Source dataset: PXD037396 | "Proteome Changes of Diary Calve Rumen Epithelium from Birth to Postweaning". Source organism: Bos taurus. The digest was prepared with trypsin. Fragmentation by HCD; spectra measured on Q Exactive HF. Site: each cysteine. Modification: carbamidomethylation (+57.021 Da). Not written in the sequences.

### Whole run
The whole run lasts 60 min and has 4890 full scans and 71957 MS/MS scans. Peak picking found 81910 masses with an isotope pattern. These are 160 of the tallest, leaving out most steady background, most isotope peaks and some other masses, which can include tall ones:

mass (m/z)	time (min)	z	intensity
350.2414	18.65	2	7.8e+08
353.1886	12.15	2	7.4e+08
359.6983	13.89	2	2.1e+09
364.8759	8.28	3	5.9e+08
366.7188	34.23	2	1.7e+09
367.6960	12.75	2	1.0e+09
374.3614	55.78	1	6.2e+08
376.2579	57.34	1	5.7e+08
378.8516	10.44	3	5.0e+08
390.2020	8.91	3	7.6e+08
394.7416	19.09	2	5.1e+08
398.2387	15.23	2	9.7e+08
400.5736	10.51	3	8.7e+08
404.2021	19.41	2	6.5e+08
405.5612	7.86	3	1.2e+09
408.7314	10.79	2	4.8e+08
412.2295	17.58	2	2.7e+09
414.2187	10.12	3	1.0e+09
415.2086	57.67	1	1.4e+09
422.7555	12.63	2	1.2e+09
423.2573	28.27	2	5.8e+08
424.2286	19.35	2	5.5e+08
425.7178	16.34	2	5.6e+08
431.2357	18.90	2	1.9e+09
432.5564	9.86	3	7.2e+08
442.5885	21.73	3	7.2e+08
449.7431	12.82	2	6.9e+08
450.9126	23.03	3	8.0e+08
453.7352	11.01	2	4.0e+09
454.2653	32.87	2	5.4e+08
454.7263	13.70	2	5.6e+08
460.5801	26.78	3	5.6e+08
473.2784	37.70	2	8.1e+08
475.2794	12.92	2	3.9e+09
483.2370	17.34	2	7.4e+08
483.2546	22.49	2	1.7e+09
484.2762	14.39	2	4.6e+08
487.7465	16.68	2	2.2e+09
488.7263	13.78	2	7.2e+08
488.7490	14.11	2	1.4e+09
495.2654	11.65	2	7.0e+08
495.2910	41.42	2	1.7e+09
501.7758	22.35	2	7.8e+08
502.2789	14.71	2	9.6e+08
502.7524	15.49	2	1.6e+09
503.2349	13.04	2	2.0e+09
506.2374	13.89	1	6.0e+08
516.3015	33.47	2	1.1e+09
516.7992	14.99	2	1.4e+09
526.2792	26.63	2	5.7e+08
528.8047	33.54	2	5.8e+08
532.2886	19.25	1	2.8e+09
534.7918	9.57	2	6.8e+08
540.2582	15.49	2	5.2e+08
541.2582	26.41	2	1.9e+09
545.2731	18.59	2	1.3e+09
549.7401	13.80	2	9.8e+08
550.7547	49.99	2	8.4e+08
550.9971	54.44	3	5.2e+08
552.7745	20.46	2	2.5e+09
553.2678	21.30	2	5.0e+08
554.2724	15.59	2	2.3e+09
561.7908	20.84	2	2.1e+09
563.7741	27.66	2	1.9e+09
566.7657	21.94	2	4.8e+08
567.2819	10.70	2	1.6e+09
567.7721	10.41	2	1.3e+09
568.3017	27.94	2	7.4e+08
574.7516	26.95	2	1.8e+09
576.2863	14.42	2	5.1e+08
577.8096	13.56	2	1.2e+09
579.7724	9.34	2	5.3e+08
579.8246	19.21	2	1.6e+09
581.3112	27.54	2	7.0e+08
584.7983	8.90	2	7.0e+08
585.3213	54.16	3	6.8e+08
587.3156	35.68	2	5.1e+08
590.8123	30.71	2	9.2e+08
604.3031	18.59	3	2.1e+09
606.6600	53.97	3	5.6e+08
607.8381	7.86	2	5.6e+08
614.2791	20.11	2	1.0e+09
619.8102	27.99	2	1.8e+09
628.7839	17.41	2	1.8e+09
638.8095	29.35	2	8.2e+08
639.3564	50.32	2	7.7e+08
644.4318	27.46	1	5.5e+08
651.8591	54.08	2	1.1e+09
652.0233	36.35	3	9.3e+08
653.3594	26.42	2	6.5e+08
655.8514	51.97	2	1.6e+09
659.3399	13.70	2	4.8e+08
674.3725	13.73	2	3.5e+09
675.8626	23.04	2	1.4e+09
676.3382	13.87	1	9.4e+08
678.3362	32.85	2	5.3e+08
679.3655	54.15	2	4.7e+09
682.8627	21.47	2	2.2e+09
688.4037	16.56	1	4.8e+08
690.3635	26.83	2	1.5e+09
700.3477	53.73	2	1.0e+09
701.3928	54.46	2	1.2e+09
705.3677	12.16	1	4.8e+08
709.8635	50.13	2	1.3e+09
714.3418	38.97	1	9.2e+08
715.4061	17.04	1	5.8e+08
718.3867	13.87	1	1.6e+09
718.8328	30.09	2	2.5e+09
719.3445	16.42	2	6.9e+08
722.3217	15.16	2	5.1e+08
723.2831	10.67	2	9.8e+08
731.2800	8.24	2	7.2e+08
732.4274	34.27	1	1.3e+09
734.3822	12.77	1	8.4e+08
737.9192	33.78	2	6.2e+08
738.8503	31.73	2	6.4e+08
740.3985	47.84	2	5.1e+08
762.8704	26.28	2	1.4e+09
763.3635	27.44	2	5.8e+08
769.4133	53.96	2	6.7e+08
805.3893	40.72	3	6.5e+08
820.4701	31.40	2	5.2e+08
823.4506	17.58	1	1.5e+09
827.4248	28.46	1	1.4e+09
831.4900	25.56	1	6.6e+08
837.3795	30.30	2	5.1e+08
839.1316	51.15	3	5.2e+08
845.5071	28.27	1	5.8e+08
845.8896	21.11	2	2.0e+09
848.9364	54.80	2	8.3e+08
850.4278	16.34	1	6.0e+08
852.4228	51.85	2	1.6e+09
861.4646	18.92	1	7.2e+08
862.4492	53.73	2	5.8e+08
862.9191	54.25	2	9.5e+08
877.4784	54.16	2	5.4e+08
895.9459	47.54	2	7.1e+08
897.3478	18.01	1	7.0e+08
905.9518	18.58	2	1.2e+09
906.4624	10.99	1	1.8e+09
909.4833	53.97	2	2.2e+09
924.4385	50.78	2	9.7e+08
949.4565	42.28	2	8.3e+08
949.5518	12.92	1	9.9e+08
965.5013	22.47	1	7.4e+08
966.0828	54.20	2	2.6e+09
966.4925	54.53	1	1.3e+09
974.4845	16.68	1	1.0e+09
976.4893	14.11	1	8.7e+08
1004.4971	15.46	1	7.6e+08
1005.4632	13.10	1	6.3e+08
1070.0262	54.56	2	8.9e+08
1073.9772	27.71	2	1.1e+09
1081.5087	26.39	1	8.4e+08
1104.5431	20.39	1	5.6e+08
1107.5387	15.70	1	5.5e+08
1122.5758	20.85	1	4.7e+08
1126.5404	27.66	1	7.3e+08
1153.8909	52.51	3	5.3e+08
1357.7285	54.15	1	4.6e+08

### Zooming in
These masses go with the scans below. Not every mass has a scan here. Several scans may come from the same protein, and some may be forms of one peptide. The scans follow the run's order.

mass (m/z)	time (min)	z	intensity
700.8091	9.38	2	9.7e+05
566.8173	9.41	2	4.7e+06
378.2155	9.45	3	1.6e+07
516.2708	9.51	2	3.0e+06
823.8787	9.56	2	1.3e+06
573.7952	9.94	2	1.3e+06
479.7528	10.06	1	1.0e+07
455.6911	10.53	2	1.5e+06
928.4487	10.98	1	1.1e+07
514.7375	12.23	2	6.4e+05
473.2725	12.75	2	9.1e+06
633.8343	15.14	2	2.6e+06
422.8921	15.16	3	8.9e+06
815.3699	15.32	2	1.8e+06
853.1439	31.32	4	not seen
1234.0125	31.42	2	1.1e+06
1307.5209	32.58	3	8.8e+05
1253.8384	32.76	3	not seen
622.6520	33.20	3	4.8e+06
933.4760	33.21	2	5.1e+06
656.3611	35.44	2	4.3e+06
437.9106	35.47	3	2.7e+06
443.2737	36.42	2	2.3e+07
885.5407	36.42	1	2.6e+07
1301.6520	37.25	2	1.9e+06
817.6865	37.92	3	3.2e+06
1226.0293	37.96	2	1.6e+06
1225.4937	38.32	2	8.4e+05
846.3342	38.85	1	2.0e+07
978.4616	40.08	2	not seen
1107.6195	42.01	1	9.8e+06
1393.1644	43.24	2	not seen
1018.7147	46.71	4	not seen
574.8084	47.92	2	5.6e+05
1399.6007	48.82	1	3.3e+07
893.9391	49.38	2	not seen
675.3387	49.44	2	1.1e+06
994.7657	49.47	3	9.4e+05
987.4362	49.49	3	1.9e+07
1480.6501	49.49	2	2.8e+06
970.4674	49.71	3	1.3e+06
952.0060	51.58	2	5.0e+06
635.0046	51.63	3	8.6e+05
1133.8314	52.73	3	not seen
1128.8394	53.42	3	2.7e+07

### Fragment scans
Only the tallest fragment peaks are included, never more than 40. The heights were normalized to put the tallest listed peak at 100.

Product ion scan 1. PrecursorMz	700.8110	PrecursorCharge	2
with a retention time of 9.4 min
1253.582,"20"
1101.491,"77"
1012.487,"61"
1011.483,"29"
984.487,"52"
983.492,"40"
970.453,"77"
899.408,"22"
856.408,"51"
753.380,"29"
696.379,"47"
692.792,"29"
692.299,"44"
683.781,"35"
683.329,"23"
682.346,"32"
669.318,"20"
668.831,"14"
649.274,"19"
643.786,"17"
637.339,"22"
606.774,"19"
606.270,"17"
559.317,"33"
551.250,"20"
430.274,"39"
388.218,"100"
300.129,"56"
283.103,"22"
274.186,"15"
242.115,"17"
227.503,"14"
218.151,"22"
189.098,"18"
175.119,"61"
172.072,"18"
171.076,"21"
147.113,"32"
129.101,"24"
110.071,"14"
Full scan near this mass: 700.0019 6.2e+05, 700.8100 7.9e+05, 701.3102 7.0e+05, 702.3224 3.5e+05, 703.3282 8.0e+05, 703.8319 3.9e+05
Possible identities:
#1 NGQMNCHEGVVR (99%)
Source protein: Ribonuclease 4 (RNASE4, P15467)
Fragment matches: y9+ = 1101.491, y8+ = 970.453, y1+ = 175.119, b3+ = 300.129, y7+ = 856.408, y6+ = 696.379, parent-NH3++ = 692.299, y4+ = 430.274, y5+ = 559.317, b3-NH3+ = 283.103, y9++ = 551.250, y10-NH3++ = 606.774, b2+ = 172.072, y10-H2O++ = 606.270, y11++ = 643.786, y2+ = 274.186, Imm-H = 110.071

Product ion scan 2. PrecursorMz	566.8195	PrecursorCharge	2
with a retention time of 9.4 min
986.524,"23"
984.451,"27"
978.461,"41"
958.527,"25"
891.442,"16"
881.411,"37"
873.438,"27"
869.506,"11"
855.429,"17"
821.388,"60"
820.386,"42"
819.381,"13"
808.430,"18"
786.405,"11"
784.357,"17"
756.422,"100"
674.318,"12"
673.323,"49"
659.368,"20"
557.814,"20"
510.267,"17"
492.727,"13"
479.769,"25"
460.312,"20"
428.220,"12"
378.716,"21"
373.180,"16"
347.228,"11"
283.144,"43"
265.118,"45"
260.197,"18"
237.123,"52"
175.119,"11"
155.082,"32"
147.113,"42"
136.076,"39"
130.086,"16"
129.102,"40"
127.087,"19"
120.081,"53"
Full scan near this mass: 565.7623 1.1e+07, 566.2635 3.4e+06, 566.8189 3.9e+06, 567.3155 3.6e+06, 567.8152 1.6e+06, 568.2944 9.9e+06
Possible identities:
#1 RTDKGDLSLK (99%)
Source protein: Tumor-associated calcium signal transducer 2 (TACSTD2, F1MSN2)
Fragment matches: b6+ = 673.323, y1+ = 147.113, y1-H2O+ = 129.102, b8+ = 873.438, y9-H2O+ = 958.527, y9-H2O++ = 479.769, b9+ = 986.524, parent-H2O++ = 557.814, y4+ = 460.312, y2+ = 260.197, b8-H2O+ = 855.429, y1-NH3+ = 130.086, b3+ = 373.180, b8-H2O++ = 428.220, b7+ = 786.405, y3+ = 347.228

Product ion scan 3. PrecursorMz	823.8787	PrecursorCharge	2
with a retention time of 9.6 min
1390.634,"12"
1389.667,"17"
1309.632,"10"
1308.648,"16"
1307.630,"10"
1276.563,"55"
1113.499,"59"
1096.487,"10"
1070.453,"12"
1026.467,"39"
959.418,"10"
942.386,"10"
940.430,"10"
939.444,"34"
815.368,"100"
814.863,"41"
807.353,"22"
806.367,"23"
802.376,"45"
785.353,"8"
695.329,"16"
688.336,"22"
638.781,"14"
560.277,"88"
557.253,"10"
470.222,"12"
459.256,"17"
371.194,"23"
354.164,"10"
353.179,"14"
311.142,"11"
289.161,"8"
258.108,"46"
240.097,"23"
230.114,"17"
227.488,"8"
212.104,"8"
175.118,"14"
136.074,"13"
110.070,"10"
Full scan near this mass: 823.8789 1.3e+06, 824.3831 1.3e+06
Possible identities:
#1 QEIYSSHNQPSSGGR (99%)
Source protein: POF1B actin binding protein (POF1B, A0A3Q1M9P6)
Fragment matches: parent-NH3++ = 815.368, y6+ = 560.277, y11+ = 1113.499, y12+ = 1276.563, b2+ = 258.108, y8+ = 802.376, parent-H2O++ = 814.863, y10+ = 1026.467, y9+ = 939.444, b2-H2O+ = 240.097, b3+ = 371.194, y7+ = 688.336, a2+ = 230.114, y13++ = 695.329, y1+ = 175.118, y12++ = 638.781, b3-H2O+ = 353.179, Imm-Y = 136.074, b9-NH3+ = 1070.453, y9++ = 470.222, Imm-H = 110.070, b8-NH3+ = 942.386, y11++ = 557.253, b3-NH3+ = 354.164, b8+ = 959.418, y3+ = 289.161, y8-NH3+ = 785.353

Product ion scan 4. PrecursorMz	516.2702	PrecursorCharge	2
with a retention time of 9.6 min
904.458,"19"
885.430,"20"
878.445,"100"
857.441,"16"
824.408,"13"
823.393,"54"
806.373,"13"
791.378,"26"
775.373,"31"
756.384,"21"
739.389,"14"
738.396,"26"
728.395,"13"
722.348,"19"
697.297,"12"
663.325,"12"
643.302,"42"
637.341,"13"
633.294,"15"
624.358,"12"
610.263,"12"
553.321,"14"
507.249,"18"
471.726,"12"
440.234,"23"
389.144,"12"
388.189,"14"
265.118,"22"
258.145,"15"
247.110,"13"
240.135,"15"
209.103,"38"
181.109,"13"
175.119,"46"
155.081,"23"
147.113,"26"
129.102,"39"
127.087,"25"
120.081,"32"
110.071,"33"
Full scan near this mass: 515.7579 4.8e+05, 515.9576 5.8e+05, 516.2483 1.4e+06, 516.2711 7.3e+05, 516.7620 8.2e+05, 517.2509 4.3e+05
Possible identities:
#1 RVEEELEK (60%)
Fragment matches: b5+ = 643.302, y1-H2O+ = 129.102, y1+ = 147.113, b6+ = 756.384, b7+ = 885.430, y7-H2O+ = 857.441, y2-H2O+ = 258.145, a6+ = 728.395

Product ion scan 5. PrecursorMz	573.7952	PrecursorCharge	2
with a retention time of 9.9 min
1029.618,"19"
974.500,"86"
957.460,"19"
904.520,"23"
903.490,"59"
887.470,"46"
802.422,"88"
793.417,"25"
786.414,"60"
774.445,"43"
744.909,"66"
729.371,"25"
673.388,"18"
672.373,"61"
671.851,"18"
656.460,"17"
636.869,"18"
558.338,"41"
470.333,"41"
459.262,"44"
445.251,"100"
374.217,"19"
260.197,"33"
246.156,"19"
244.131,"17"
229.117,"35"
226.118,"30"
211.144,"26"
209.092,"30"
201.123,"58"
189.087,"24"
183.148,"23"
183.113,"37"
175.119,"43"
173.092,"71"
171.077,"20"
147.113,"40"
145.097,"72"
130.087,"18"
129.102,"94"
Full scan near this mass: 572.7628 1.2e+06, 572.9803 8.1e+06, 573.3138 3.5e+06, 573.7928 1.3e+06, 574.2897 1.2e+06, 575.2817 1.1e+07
Possible identities:
#1 TASTNNIAQAR (99%)
Source protein: Guanine nucleotide-binding protein G(I)/G(S)/G(O) subunit gamma-12 (GNG12, Q28024)
Fragment matches: y4+ = 445.251, y9+ = 974.500, a2+ = 145.097, b2+ = 173.092, y6+ = 672.373, y7+ = 786.414, y8+ = 887.470, y1+ = 175.119, y5+ = 558.338, y2+ = 246.156, y3+ = 374.217

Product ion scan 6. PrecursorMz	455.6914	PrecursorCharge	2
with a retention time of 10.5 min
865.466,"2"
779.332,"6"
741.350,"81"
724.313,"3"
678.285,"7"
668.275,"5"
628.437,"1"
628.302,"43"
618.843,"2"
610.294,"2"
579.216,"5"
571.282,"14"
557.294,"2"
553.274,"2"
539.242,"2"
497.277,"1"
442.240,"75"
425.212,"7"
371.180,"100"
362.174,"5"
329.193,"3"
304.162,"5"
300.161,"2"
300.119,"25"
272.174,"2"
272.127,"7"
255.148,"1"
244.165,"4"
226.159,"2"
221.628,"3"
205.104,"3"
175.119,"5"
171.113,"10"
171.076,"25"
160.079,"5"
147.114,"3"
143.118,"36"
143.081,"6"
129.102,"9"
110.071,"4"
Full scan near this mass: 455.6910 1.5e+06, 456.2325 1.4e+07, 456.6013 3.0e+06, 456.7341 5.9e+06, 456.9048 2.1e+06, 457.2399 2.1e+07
Possible identities:
#1 MTVCDER (90%)
Source protein: Tumor-associated calcium signal transducer 2 (TACSTD2, F1MSN2)
Fragment matches: y5+ = 678.285, y6+ = 779.332, y4+ = 579.216, y2+ = 304.162, y1+ = 175.119

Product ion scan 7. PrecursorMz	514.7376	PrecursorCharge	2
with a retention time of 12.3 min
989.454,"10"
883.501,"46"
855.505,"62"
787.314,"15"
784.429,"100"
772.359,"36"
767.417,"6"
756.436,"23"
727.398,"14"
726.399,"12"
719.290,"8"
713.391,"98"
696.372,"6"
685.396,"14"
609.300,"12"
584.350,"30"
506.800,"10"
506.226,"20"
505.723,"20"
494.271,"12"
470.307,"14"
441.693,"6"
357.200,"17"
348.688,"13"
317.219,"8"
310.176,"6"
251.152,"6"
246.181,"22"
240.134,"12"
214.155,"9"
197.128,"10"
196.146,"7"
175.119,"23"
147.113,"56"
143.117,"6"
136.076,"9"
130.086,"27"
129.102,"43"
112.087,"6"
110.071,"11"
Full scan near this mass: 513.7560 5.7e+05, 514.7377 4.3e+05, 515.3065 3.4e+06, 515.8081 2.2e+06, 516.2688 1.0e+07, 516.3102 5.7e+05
Possible identities:
#1 QIDNPEYK with a sodium ion in place of a proton (+21.982 Da); the site is not settled (40%)
Source protein: Calreticulin (CALR, P52193), if the peptide is right
Fragment matches: y1+ = 147.113, y1-H2O+ = 129.102, y1-NH3+ = 130.086, parent-NH3++ = 506.226, parent-H2O++ = 505.723, y6+ = 787.314, a2+ = 214.155, Imm-Y = 136.076, b6+ = 719.290, y2+ = 310.176

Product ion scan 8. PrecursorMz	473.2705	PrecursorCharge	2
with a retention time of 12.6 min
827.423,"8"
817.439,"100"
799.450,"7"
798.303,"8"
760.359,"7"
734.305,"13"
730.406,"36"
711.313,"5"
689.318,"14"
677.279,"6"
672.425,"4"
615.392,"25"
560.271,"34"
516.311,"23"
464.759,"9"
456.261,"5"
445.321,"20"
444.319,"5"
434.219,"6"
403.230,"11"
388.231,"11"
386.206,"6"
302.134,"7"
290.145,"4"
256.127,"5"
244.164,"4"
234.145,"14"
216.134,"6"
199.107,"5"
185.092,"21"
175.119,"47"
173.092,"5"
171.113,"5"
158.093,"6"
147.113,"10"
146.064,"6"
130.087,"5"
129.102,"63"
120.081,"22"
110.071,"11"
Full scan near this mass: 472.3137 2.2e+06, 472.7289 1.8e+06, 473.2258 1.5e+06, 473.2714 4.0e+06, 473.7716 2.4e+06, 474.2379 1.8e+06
Possible identities:
#1 KSDVILDR (99%)
Source protein: Chromosome 10 C15orf48 homolog (C10H15orf48, A5PK67)
Fragment matches: y7+ = 817.439, y1+ = 175.119, y6+ = 730.406, y4+ = 516.311, y3+ = 403.230, parent-NH3++ = 464.759, internal-SDV = 302.134, y3-NH3+ = 386.206, y1-NH3+ = 158.093, b2+ = 216.134, b2-NH3+ = 199.107, y2+ = 290.145

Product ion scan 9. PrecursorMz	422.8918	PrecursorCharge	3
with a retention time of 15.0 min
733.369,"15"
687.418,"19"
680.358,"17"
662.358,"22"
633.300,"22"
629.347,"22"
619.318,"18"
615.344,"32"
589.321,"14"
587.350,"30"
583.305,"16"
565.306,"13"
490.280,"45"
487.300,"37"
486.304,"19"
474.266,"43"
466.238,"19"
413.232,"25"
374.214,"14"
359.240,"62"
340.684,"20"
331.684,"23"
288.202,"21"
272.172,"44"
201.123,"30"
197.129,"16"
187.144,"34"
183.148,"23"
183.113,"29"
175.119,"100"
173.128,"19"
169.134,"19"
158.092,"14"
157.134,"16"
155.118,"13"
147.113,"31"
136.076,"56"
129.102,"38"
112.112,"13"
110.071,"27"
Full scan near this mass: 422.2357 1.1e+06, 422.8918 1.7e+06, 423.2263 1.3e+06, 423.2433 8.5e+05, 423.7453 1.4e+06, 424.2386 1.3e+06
Possible identities:
#1 LKYENEMALR (90%)
Fragment matches: y1+ = 175.119, y3+ = 359.240, Imm-Y = 136.076, y4+ = 490.280, y2+ = 288.202, y5+ = 619.318, y6+ = 733.369, y1-NH3+ = 158.092

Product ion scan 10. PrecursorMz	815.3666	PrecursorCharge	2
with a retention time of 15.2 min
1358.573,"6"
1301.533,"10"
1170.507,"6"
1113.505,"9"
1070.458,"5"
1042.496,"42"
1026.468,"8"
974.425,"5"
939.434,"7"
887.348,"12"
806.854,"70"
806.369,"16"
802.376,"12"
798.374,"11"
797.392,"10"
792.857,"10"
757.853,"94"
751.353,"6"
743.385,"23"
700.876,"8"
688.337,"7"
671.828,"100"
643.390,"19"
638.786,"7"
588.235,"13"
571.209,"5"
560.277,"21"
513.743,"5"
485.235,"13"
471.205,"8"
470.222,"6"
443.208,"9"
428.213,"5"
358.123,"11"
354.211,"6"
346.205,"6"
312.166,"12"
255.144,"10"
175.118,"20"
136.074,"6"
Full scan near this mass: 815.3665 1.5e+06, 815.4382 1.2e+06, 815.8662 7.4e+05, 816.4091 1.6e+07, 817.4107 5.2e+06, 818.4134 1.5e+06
Relative to scan 3, this peptide measures about 17.02 Da lighter. Recurring here: that scan's y6+, y7+, y8+, y9+, y9++, y10+, y11+ and y12++.
Possible identities:
#1 [Gln->pyro-Glu]-QEIYSSHNQPSSGGR (99%)
Source protein: POF1B actin binding protein (POF1B, A0A3Q1M9P6)
Fragment matches: parent-NH3++ = 806.854, y6+ = 560.277, y1+ = 175.118, parent-H2O++ = 806.369, y8+ = 802.376, y11+ = 1113.505, y10+ = 1026.468, y12++ = 638.786, y7+ = 688.337, y9+ = 939.434, y9++ = 470.222, Imm-Y = 136.074, y10++ = 513.743, b9+ = 1070.458

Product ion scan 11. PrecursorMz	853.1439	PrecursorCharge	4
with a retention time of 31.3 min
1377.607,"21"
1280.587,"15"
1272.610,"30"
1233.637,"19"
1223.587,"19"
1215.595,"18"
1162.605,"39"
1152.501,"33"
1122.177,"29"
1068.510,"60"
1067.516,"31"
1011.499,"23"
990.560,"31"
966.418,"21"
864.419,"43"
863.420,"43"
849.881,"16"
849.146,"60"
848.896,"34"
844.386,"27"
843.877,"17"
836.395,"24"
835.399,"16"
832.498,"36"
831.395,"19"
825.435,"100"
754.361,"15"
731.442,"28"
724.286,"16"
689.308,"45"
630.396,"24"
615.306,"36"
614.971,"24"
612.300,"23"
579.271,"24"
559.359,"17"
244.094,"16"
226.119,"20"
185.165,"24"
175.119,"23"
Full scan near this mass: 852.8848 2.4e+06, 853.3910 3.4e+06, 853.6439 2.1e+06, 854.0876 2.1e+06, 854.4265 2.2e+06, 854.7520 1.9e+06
Possible identities: unassigned

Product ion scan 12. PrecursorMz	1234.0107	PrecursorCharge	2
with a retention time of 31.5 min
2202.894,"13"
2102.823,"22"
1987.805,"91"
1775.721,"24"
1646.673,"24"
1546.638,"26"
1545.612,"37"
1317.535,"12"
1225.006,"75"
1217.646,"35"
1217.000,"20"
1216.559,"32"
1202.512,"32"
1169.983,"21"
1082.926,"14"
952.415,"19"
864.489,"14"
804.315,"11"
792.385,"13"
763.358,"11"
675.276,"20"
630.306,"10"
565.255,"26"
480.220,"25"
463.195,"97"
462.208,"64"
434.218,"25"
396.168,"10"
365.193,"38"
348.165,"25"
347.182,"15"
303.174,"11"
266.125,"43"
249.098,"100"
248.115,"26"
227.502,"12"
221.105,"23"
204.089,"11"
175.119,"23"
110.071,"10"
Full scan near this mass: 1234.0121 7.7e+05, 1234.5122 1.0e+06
Possible identities:
#1 QHVDPDETGGNDSYCNLMMQR (99%)
Source protein: Ribonuclease 4 (RNASE4, P15467)
Fragment matches: b2-NH3+ = 249.098, b4-NH3+ = 463.195, y17+ = 1987.805, parent-H2O++ = 1225.006, b4-H2O+ = 462.208, b2+ = 266.125, b3+ = 365.193, y13+ = 1545.612, y9+ = 1202.512, b2-H2O+ = 248.115, y4+ = 565.255, b3-NH3+ = 348.165, y3+ = 434.218, b4+ = 480.220, y14+ = 1646.673, y15+ = 1775.721, y1+ = 175.119, y18+ = 2102.823, y20++ = 1169.983, b6-NH3+ = 675.276, y7+ = 952.415, b3-H2O+ = 347.182, b19++ = 1082.926, y6+ = 792.385, y10+ = 1317.535, b7-NH3+ = 804.315, y2+ = 303.174, Imm-H = 110.071

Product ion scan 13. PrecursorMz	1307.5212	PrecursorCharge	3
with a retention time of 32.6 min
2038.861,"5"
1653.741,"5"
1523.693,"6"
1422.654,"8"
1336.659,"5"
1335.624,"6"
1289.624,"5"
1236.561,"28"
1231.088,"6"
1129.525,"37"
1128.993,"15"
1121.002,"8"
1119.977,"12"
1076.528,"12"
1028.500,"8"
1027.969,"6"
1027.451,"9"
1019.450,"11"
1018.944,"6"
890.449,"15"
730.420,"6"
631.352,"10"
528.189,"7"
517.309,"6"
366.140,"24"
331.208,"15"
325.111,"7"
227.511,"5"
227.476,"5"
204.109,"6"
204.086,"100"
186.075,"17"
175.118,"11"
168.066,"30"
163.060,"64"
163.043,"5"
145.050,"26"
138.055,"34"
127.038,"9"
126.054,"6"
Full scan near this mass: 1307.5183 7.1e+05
Possible identities:
#1 QCN[Glycan:HexNAc2Hex9]QTSVCWCVNSVGVR via the M+2 peak (90%)
Source protein: Tumor-associated calcium signal transducer 2 (TACSTD2, F1MSN2)
Fragment matches: oxonium HexNAc = 204.086, oxonium HexNAc fragment = 138.055, oxonium HexNAc-2H2O = 168.066, y10+ = 1236.561, oxonium HexHexNAc = 366.140, oxonium HexNAc-H2O = 186.075, Y1++ = 1128.993, y8+ = 890.449, y3+ = 331.208, y9+ = 1076.528, y1+ = 175.118, y6+ = 631.352, Y0++ = 1027.451, y12+ = 1422.654, oxonium Hex2HexNAc = 528.189, y5+ = 517.309, y11+ = 1335.624, y13+ = 1523.693, y7+ = 730.420

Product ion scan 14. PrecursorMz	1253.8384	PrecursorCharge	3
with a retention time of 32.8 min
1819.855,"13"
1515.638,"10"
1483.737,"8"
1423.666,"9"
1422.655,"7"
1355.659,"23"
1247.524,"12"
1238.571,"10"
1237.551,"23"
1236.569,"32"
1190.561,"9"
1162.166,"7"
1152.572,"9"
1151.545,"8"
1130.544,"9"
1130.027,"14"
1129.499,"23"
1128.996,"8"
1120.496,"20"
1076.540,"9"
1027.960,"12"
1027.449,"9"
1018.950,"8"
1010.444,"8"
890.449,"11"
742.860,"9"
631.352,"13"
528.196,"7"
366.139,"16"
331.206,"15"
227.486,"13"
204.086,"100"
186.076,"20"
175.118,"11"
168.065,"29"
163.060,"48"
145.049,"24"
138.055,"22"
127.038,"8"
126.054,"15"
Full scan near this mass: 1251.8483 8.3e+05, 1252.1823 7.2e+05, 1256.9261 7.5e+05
Possible identities:
#1 QCNQTSVCWCVNSVGVR carrying about 1705 Da of N-glycan of unsettled composition, taking the precursor as the M+1 isotope peak (90%)
Source protein: Tumor-associated calcium signal transducer 2 (TACSTD2, F1MSN2)
Fragment matches: oxonium HexNAc = 204.086, y10+ = 1236.569, oxonium HexNAc-2H2O = 168.065, oxonium HexNAc fragment = 138.055, oxonium HexNAc-H2O = 186.076, oxonium HexHexNAc = 366.139, y3+ = 331.206, y6+ = 631.352, Y0++ iso1 = 1027.960, y1+ = 175.118, y8+ = 890.449, y9+ = 1076.540, y12+ iso1 = 1423.666, Y0++ = 1027.449, Y1++ = 1128.996, oxonium Hex2HexNAc = 528.196, y12+ = 1422.655

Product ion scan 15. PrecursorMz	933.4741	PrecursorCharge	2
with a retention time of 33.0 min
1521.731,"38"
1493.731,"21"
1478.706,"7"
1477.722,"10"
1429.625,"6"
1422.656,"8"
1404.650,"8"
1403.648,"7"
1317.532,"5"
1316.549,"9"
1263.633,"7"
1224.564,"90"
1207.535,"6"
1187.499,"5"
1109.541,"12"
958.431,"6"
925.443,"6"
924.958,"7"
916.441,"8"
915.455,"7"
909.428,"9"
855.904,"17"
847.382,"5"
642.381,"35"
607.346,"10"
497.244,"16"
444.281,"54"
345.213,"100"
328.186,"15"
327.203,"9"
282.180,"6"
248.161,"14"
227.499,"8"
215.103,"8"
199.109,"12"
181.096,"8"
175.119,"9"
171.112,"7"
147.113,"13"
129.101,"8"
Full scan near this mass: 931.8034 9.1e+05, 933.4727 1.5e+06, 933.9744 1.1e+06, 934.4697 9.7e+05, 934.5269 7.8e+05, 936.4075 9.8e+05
Possible identities:
#1 RNPEPWETVDPTVPTK (99%)
Source protein: Chromosome 10 C15orf48 homolog (C10H15orf48, A5PK67)
Fragment matches: y3+ = 345.213, b10+ = 1224.564, y4+ = 444.281, b13+ = 1521.731, y6+ = 642.381, a13+ = 1493.731, b4+ = 497.244, y3-NH3+ = 328.186, y2+ = 248.161, y1+ = 147.113, b9+ = 1109.541, internal-PT = 199.109, y3-H2O+ = 327.203, b7+ = 909.428, y1-H2O+ = 129.101, b12-H2O+ = 1404.650, internal-VD = 215.103, b12+ = 1422.656, internal-PT-H2O = 181.096, internal-PT-CO = 171.112, parent-NH3++ = 924.958, b10-NH3+ = 1207.535

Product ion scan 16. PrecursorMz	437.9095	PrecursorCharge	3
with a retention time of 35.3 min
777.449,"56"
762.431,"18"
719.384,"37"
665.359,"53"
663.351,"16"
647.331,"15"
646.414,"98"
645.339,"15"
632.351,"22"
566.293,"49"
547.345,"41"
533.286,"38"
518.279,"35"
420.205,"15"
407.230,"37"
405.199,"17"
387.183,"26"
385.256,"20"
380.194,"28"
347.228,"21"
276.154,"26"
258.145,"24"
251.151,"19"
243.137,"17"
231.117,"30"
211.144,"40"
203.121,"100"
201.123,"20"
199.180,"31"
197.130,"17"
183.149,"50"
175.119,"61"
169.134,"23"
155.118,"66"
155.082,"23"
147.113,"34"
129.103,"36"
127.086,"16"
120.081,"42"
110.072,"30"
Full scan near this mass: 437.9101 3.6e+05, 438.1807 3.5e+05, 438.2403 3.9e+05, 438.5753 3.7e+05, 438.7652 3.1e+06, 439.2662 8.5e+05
Possible identities:
#1 IHELTSLLEEK (99%)
Source protein: POF1B actin binding protein (POF1B, A0A3Q1M9P6)
Fragment matches: y1-H2O+ = 129.103, y4+ = 518.279, y1+ = 147.113, Imm-H = 110.072, b3+ = 380.194, y2+ = 276.154, y2-H2O+ = 258.145, b2+ = 251.151, y3+ = 405.199, b6-H2O+ = 663.351

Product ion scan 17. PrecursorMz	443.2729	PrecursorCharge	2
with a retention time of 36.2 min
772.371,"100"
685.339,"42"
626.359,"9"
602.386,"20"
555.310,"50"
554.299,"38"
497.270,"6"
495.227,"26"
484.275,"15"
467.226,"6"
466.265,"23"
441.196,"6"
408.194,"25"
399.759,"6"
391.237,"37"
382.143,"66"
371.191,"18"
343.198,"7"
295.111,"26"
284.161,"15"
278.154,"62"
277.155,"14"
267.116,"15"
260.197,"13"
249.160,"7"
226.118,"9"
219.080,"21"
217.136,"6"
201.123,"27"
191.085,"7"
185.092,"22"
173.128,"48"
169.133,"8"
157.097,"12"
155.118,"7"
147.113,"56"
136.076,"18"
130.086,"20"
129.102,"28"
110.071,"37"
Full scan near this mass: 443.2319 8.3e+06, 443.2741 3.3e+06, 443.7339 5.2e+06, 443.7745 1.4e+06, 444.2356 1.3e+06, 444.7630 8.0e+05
Possible identities:
#1 ELQLAALK (99%)
Source protein: ATPase inhibitor, mitochondrial (G3MXH9)
Fragment matches: y1+ = 147.113, b5+ = 555.310, y1-H2O+ = 129.102, b4-H2O+ = 466.265, y1-NH3+ = 130.086, b3+ = 371.191, b4+ = 484.275, y2+ = 260.197, b6+ = 626.359, a3+ = 343.198
Probable second peptide in the scan: LSMYLMK (2+), giving b2+ = 201.123, y2+ = 278.154, y3+ = 391.237, b4+ = 495.227, y4+ = 554.299, y5+ = 685.339, y6+ = 772.371

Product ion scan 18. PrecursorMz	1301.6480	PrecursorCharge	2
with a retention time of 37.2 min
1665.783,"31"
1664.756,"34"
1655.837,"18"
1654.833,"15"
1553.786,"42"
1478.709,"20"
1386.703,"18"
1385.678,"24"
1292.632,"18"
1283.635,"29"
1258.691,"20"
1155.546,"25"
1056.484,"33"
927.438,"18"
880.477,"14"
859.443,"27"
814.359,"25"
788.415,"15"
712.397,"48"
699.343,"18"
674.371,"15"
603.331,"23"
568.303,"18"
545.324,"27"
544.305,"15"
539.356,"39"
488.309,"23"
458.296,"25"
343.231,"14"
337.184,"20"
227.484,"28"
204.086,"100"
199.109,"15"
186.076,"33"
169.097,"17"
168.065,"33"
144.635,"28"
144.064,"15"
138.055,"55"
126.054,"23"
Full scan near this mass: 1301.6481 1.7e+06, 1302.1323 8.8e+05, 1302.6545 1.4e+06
Possible identities:
#1 TASSYQSLVWSDHSQELHSPTLK via the M+1 peak (55%)
Source protein: POF1B actin binding protein (POF1B, A0A3Q1M9P6), if the peptide is right
Fragment matches: y5+ = 545.324, y4+ = 458.296, y13+ = 1478.709, parent-NH3++ = 1292.632, y3-H2O+ = 343.231

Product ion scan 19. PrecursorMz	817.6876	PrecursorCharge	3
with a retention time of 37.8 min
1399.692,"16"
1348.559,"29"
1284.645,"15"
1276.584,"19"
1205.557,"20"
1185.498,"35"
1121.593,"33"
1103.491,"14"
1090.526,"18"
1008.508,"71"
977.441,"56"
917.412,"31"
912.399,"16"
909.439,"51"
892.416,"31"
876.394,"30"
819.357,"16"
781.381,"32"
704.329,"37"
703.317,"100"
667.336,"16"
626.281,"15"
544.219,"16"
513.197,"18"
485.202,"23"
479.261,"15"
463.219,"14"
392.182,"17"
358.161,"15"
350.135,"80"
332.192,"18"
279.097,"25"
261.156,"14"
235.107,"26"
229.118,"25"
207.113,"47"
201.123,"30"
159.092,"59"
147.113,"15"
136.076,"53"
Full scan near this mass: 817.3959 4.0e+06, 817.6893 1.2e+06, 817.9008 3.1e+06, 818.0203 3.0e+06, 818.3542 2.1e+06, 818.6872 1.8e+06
Possible identities:
#1 FCHPELQSGEYWVDPNQGCK (90%)
Source protein: Collagen type III alpha 1 chain (COL3A1, Q08E14)
Fragment matches: y6+ = 703.317, Imm-W = 159.092, Imm-Y = 136.076, b10+ = 1185.498, y8+ = 917.412, b11+ = 1348.559, b7+ = 912.399, y1+ = 147.113, y9+ = 1103.491
Probable second peptide in the scan: AYDYLVQNTSFANK (2+), giving b2+ = 235.107, y2+ = 261.156, y3+ = 332.192, b3+ = 350.135, y4+ = 479.261, b4+ = 513.197, b5+ = 626.281, y6+ = 667.336, y7+ = 781.381, y8+ = 909.439, y9+ = 1008.508, y10+ = 1121.593

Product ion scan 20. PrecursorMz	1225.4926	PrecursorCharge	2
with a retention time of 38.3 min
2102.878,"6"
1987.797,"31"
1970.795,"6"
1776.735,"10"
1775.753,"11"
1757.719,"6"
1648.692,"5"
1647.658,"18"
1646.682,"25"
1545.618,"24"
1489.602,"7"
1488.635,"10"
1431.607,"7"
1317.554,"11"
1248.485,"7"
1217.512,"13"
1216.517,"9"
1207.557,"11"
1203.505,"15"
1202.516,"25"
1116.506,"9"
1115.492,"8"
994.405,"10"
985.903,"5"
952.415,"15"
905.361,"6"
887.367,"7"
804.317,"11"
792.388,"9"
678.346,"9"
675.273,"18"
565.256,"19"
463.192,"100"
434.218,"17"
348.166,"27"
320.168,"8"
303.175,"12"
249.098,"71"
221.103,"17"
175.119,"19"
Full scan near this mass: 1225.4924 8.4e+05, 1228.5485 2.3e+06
Compared with scan 12, the neutral mass is about 17.04 Da lighter. Shared peaks include scan 12's y4+, y6+, y7+, y9+, y10+, y13+, y14+ and y17+. Moved by the same mass: that scan's b3+ to 348.166, b4+ to 463.192.
Possible identities:
#1 [Gln->pyro-Glu]-QHVDPDETGGNDSYCNLMMQR (99%)
Source protein: Ribonuclease 4 (RNASE4, P15467)
Fragment matches: b4+ = 463.192, b2+ = 249.098, y17+ = 1987.797, b3+ = 348.166, y14+ = 1646.682, y9+ = 1202.516, y13+ = 1545.618, y1+ = 175.119, y4+ = 565.256, b6+ = 675.273, a2+ = 221.103, y3+ = 434.218, y7+ = 952.415, y2+ = 303.175, b7+ = 804.317, y10+ = 1317.554, y17++ = 994.405, y6+ = 792.388, y5+ = 678.346, y8+ = 1115.492, a3+ = 320.168, b12+ = 1248.485, b8-H2O+ = 887.367, y11+ = 1431.607, y17-NH3+ = 1970.795, b8+ = 905.361, y15-H2O+ = 1757.719, y17-NH3++ = 985.903

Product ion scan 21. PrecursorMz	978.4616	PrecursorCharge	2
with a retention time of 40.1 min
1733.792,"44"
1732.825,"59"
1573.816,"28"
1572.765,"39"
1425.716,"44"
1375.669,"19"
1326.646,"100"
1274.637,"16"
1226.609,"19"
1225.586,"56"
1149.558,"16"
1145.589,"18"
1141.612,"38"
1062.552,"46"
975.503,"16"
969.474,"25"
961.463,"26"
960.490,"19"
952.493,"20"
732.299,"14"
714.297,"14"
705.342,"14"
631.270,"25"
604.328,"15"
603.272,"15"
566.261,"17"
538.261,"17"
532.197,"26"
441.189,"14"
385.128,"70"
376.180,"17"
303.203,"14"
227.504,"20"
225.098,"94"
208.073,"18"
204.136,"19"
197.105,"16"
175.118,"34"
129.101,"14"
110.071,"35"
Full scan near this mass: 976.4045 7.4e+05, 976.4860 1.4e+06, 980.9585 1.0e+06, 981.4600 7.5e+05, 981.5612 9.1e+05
Possible identities: no peptide assigned

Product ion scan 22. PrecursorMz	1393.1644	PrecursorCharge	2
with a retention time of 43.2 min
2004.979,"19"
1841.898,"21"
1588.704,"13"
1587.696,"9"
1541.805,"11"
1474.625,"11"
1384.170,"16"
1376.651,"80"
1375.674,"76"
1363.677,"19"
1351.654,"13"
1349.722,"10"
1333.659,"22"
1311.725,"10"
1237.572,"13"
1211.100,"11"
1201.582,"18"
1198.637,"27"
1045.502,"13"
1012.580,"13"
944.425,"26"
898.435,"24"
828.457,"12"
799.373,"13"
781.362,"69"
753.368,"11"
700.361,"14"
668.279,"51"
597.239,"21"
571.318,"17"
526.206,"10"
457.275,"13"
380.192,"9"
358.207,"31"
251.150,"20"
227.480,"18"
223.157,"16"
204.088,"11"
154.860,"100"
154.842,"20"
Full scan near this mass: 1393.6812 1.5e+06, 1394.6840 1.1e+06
Possible identities:
#1 HIDCAAIYGNETEIGEALKENVGPGK (90%)
Source protein: Aldo-keto reductase family 1 member A1 (AKR1A1, Q3ZCJ2)
Fragment matches: b7+ = 781.362, b6+ = 668.279, y4+ = 358.207, y12+ = 1198.637, b8+ = 944.425, y18+ = 1841.898, b5+ = 597.239, b2+ = 251.150, y19+ = 2004.979, y23-H2O++ = 1201.582, y6+ = 571.318, parent-H2O++ = 1384.170, a2+ = 223.157, y7+ = 700.361, b14+ iso1 = 1588.704, y10+ = 1012.580, y5+ = 457.275, y8+ = 828.457, a7+ = 753.368, y15+ = 1541.805, b13+ = 1474.625, y13+ = 1311.725, b4+ = 526.206, b14+ = 1587.696

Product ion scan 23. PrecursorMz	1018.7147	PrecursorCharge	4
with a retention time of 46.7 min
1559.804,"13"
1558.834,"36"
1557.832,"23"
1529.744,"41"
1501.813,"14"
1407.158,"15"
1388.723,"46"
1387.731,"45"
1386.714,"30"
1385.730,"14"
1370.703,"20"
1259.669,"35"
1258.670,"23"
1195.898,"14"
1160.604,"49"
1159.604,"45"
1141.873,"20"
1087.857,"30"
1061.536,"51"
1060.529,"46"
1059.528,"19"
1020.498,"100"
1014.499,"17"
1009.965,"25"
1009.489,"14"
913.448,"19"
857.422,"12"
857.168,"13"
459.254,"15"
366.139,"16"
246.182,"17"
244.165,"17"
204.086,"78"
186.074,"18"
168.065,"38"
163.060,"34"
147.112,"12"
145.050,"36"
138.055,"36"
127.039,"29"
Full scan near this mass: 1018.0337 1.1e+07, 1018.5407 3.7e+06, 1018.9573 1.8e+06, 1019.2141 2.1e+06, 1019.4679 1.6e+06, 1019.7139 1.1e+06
Possible identities: no reliable match

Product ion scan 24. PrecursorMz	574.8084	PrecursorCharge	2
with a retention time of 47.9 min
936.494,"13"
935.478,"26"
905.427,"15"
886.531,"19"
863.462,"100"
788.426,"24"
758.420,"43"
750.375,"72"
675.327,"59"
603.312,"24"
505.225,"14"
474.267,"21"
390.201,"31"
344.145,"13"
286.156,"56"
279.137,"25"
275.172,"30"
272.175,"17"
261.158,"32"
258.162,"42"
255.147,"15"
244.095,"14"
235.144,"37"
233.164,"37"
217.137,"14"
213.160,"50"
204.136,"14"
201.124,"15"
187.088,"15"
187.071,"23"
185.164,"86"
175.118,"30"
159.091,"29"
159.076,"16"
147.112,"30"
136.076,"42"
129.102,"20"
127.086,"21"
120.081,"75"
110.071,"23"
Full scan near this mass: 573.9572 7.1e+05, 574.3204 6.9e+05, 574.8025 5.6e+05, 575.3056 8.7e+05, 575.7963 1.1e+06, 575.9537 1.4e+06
Possible identities:
#1 VWLFETTPR (99%)
Source protein: Lysophospholipid acyltransferase 5 (LPCAT3, Q3SZL3)
Fragment matches: y7+ = 863.462, Imm-F = 120.081, y6+ = 750.375, b2+ = 286.156, a2+ = 258.162, internal-LFE = 390.201, y1+ = 175.118, Imm-W = 159.091, y5+ = 603.312, y4+ = 474.267, y2+ = 272.175, y2-NH3+ = 255.147

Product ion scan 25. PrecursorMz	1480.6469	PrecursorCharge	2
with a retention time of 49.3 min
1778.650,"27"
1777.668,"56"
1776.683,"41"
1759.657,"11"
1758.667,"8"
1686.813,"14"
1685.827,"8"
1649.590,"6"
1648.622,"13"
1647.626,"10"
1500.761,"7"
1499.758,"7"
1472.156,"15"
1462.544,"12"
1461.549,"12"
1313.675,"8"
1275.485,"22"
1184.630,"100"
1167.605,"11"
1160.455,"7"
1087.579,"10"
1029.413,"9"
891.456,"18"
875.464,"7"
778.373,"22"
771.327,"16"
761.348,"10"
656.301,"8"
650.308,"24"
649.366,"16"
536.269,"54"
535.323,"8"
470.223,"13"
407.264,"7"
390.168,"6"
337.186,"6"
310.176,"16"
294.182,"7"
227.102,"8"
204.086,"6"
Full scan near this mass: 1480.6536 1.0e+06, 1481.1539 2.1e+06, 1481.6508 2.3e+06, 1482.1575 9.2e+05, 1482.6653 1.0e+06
Possible identities:
#1 KPEDWDEEMDGEWEPPVIQNPEYK (99%)
Source protein: Calreticulin (CALR, P52193)
Fragment matches: y10+ = 1184.630, y4+ = 536.269, b14+ = 1776.683, y5+ = 650.308, b10+ = 1275.485, y6+ = 778.373, y7+ = 891.456, internal-PPVIQN = 649.366, y2+ = 310.176, b6+ = 771.327, b4+ = 470.223, b13+ iso1 = 1648.622, b12+ iso1 = 1462.544, b12+ = 1461.549, b14-NH3+ = 1759.657, y10-NH3+ = 1167.605, y6-NH3+ = 761.348, y9+ = 1087.579, b13+ = 1647.626, b8+ = 1029.413, b5+ = 656.301, y11+ = 1313.675, internal-PE = 227.102, internal-PPVIQ = 535.323, y14+ = 1685.827, b14-H2O+ = 1758.667, y12+ iso1 = 1500.761, internal-PPV = 294.182, b9+ = 1160.455, y12+ = 1499.758, internal-PPVI = 407.264, internal-PEY = 390.168, b3-H2O+ = 337.186

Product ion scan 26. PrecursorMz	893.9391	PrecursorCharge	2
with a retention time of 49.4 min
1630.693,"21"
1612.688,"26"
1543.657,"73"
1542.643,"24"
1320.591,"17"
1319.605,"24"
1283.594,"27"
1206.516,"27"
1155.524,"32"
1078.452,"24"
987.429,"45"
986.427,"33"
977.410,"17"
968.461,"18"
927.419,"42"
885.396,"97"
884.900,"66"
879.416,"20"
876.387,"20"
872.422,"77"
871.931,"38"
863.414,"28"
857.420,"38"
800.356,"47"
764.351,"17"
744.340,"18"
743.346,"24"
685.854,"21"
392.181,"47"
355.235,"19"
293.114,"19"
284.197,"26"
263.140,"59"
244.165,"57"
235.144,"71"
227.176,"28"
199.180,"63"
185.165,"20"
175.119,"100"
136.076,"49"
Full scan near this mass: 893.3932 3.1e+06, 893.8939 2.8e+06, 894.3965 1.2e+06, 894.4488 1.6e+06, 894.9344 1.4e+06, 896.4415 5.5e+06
Possible identities: unidentified
Seems to contain ions of: VIAALLQTMEDQGNQR (2+), giving y1+ = 175.119, b3+ = 284.197, b4+ = 355.235, y8+ = 977.410, y9+ = 1078.452, y10+ = 1206.516, y11+ = 1319.605

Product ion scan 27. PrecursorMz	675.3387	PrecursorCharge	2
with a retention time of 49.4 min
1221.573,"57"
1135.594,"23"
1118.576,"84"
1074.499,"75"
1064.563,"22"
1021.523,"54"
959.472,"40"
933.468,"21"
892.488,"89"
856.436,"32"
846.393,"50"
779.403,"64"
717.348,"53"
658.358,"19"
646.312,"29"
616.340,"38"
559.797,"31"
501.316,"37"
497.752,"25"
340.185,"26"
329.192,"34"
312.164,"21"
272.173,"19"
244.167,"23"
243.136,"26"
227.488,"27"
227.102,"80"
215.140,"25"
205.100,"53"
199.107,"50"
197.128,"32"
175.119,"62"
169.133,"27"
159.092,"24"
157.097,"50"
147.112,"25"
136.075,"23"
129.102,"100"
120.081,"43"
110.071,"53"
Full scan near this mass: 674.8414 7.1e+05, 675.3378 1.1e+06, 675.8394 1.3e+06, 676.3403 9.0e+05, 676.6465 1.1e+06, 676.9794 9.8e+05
Possible identities:
#1 KFDIEAWMPGR (99%)
Source protein: Serine--tRNA ligase, mitochondrial (SARS2, Q9N0F3)
Fragment matches: y9+ = 1074.499, y1+ = 175.119, y10+ = 1221.573, y6+ = 717.348, y7+ = 846.393, Imm-F = 120.081, y8+ = 959.472, y3+ = 329.192, y5+ = 646.312, Imm-W = 159.092, y3-NH3+ = 312.164

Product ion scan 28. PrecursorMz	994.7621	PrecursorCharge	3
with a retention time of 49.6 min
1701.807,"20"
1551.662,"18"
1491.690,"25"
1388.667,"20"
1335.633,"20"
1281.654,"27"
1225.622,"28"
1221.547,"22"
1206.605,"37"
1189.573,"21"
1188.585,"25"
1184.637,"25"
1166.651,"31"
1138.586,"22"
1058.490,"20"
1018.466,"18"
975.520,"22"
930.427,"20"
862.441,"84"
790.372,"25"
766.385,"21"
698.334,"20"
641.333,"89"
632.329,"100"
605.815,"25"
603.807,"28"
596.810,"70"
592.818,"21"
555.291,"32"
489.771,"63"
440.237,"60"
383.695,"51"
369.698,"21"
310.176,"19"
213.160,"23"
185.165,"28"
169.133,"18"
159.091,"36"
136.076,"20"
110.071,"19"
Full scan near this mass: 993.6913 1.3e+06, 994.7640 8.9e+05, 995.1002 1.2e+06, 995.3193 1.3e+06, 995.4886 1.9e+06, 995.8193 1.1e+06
Possible identities:
#1 KPEDWDEEMDGEWEPPVIQNPEYK with a sodium ion in place of a proton (+21.982 Da); the site is not settled (40%)
Source protein: Calreticulin (CALR, P52193), if the peptide is right
Fragment matches: y10+ = 1206.605, Imm-W = 159.091, y9++ = 555.291, y10++ = 603.807, y10-H2O+ = 1188.585, y10-NH3+ = 1189.573, y11+ = 1335.633, Imm-Y = 136.076, y2+ = 310.176

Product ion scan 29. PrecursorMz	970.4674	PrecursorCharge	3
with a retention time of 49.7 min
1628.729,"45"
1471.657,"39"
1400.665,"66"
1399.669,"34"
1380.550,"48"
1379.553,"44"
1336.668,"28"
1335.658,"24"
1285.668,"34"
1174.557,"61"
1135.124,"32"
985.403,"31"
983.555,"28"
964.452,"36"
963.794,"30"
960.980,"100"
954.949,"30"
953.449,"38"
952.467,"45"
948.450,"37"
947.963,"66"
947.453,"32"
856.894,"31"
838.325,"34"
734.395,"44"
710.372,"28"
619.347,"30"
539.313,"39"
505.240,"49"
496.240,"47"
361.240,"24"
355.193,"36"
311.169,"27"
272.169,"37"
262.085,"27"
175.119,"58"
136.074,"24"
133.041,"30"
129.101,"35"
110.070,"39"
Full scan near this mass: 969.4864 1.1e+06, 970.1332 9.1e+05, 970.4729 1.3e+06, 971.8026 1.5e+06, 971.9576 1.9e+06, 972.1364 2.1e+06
Possible identities:
#1 ISTCVPGTLHITPNTEQCEDFFLTK via the M+1 peak (60%)
Source protein: POF1B actin binding protein (POF1B, A0A3Q1M9P6), if the peptide is right
Fragment matches: y20++ = 1174.557, y13+ = 1628.729, Imm-H = 110.070, parent-NH3+++ = 964.452, y1-H2O+ = 129.101, y14-NH3++ = 856.894, y3+ = 361.240

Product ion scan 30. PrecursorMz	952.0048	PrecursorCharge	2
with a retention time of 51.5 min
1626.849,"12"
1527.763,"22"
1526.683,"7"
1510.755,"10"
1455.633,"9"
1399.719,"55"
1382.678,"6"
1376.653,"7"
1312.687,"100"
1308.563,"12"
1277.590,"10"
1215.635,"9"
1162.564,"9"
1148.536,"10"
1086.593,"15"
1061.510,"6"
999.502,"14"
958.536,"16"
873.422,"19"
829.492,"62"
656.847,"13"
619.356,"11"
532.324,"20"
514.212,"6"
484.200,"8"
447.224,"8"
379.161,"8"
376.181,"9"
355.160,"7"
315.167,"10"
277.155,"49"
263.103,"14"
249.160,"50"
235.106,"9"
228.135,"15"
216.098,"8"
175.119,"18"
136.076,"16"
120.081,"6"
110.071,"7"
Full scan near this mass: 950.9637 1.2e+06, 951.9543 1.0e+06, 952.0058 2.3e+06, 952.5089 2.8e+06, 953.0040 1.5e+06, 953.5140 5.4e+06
Possible identities:
#1 YIVQSPEQEPLSPFLR (99%)
Source protein: POF1B actin binding protein (POF1B, A0A3Q1M9P6)
Fragment matches: y11+ = 1312.687, y7+ = 829.492, y12+ = 1399.719, a2+ = 249.160, b2+ = 277.155, y4+ = 532.324, y1+ = 175.119, y8+ = 958.536, Imm-Y = 136.076, internal-VQ = 228.135, y9+ = 1086.593, y11++ = 656.847, y14+ = 1626.849, y5+ = 619.356, internal-VQS = 315.167, y13-NH3+ = 1510.755, y10+ = 1215.635, internal-PEQE = 484.200, internal-QS = 216.098, internal-PEQ = 355.160, Imm-F = 120.081

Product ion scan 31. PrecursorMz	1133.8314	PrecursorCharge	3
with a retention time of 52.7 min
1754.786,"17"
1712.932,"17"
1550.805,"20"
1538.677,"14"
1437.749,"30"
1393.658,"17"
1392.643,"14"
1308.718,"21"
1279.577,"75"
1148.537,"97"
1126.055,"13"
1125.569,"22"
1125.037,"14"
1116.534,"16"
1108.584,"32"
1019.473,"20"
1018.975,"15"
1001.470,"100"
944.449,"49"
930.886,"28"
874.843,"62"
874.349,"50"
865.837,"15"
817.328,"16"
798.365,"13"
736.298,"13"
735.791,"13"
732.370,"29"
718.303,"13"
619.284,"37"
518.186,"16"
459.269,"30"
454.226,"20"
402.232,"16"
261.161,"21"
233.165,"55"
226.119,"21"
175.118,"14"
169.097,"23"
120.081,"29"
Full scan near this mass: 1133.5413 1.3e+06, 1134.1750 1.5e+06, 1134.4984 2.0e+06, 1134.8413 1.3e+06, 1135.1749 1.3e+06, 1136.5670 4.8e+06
Possible identities:
#1 LFPAGLDQTDM[Oxidation]HGDSEYNIMFGPDICGPGTK (90%)
Source protein: Calreticulin (CALR, P52193)
Fragment matches: y10+ = 1001.470, y11+ = 1148.537, y12+ = 1279.577, a2+ = 233.165, y9+ = 944.449, y6+ = 619.284, Imm-F = 120.081, y7+ = 732.370, internal-PA = 169.097, b2+ = 261.161, internal-PAG = 226.119, internal-PAGLD = 454.226, y4+ = 402.232

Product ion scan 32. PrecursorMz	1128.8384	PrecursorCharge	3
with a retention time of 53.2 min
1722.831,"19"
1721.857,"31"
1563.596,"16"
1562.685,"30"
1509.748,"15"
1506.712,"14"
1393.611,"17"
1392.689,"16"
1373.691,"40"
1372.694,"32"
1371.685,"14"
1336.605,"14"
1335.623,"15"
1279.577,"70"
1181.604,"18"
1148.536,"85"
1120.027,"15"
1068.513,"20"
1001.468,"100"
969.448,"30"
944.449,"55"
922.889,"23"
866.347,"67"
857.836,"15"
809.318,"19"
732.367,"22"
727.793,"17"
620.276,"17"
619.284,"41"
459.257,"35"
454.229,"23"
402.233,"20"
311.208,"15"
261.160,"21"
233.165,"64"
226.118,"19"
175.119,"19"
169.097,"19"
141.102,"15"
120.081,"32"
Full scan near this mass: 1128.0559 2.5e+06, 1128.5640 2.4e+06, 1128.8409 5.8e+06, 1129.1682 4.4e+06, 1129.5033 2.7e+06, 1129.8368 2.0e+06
Possible identities:
#1 LFPAGLDQTDMHGDSEYNIMFGPDICGPGTK via the M+1 peak (85%)
Source protein: Calreticulin (CALR, P52193)
Fragment matches: y10+ = 1001.468, y11+ = 1148.536, y12+ = 1279.577, a2+ = 233.165, y9+ = 944.449, y6+ = 619.284, y5+ = 459.257, Imm-F = 120.081, internal-PAGLD = 454.229, y7+ = 732.367, b2+ = 261.160, y4+ = 402.233, internal-PAG = 226.118, internal-PA = 169.097, internal-PA-CO = 141.102, y14+ = 1506.712

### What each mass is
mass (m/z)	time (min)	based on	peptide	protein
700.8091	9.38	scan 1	NGQMNCHEGVVR	RNASE4
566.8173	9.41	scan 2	RTDKGDLSLK	TACSTD2
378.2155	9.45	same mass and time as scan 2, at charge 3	RTDKGDLSLK	TACSTD2
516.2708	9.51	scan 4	RVEEELEK (uncertain)	-
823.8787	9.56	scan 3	QEIYSSHNQPSSGGR	POF1B
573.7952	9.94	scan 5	TASTNNIAQAR	GNG12
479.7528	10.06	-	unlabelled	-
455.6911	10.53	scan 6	MTVCDER	TACSTD2
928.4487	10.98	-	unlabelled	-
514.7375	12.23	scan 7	QIDNPEYK with a sodium ion in place of a proton (+21.982 Da) (unlocalised) (only a guess)	CALR, if the peptide is right
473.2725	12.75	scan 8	KSDVILDR	C10H15orf48
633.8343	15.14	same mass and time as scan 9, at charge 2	LKYENEMALR	-
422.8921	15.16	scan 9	LKYENEMALR	-
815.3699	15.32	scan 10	[Gln->pyro-Glu]-QEIYSSHNQPSSGGR	POF1B
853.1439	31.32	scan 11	unlabelled	-
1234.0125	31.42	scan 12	QHVDPDETGGNDSYCNLMMQR	RNASE4
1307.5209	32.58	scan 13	QCN[Glycan:HexNAc2Hex9]QTSVCWCVNSVGVR via the M+2 peak	TACSTD2
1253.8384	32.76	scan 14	QCNQTSVCWCVNSVGVR with an N-glycan of about 1705 Da, composition not settled, taking the precursor as the M+1 isotope peak	TACSTD2
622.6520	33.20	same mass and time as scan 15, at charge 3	RNPEPWETVDPTVPTK	C10H15orf48
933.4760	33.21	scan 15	RNPEPWETVDPTVPTK	C10H15orf48
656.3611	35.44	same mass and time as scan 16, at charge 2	IHELTSLLEEK	POF1B
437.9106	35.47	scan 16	IHELTSLLEEK	POF1B
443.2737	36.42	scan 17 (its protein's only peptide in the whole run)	ELQLAALK	ATPase inhibitor, mitochondrial (G3MXH9) (rests on one peptide)
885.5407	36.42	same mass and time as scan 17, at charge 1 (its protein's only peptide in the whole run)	ELQLAALK	ATPase inhibitor, mitochondrial (G3MXH9) (rests on one peptide)
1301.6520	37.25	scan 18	TASSYQSLVWSDHSQELHSPTLK via the M+1 peak (uncertain)	POF1B, if the peptide is right
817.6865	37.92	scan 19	FCHPELQSGEYWVDPNQGCK	COL3A1
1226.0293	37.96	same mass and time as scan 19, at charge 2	FCHPELQSGEYWVDPNQGCK	COL3A1
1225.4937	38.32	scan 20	[Gln->pyro-Glu]-QHVDPDETGGNDSYCNLMMQR	RNASE4
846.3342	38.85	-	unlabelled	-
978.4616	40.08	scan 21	unlabelled	-
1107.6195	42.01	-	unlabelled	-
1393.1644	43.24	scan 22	HIDCAAIYGNETEIGEALKENVGPGK	AKR1A1
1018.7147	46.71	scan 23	unlabelled	-
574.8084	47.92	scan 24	VWLFETTPR	LPCAT3
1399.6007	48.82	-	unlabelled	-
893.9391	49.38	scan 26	unlabelled	-
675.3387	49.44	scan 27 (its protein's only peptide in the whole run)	KFDIEAWMPGR	SARS2 (rests on one peptide)
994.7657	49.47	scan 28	KPEDWDEEMDGEWEPPVIQNPEYK, carrying a sodium ion in place of a proton (+21.982 Da) at an undetermined site (only a guess)	CALR, if the peptide is right
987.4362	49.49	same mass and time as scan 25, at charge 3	KPEDWDEEMDGEWEPPVIQNPEYK	CALR
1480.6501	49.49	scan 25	KPEDWDEEMDGEWEPPVIQNPEYK	CALR
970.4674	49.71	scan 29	ISTCVPGTLHITPNTEQCEDFFLTK via the M+1 peak (uncertain)	POF1B, if the peptide is right
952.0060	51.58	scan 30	YIVQSPEQEPLSPFLR	POF1B
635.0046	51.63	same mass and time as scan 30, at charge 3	YIVQSPEQEPLSPFLR	POF1B
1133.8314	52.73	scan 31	LFPAGLDQTDM[Oxidation]HGDSEYNIMFGPDICGPGTK	CALR
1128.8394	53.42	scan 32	LFPAGLDQTDMHGDSEYNIMFGPDICGPGTK via the M+1 peak	CALR

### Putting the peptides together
- Scans 1, 12 and 20: 2 peptides of Ribonuclease 4 (RNASE4, P15467). These scans cover residues 39-59 and 94-105 of its 147 residues.
- Scans 2, 6, 13 and 14: 3 peptides of Tumor-associated calcium signal transducer 2 (TACSTD2, F1MSN2). These scans cover residues 37-43 and 114-140 of its 319 residues.
- Scans 3, 10, 16 and 30: 3 peptides of POF1B actin binding protein (POF1B, A0A3Q1M9P6). These scans cover residues 148-163, 512-522 and 538-552 of its 598 residues. Scans 18 and 29 may belong here too.
- Scans 8 and 15: 2 peptides of Chromosome 10 C15orf48 homolog (C10H15orf48, A5PK67). These scans cover residues 37-44 and 46-61 of its 83 residues.
- Scans 25, 31 and 32: 2 peptides of Calreticulin (CALR, P52193). These scans cover residues 112-142 and 249-272 of its 417 residues. Scans 7 and 28 may belong here too.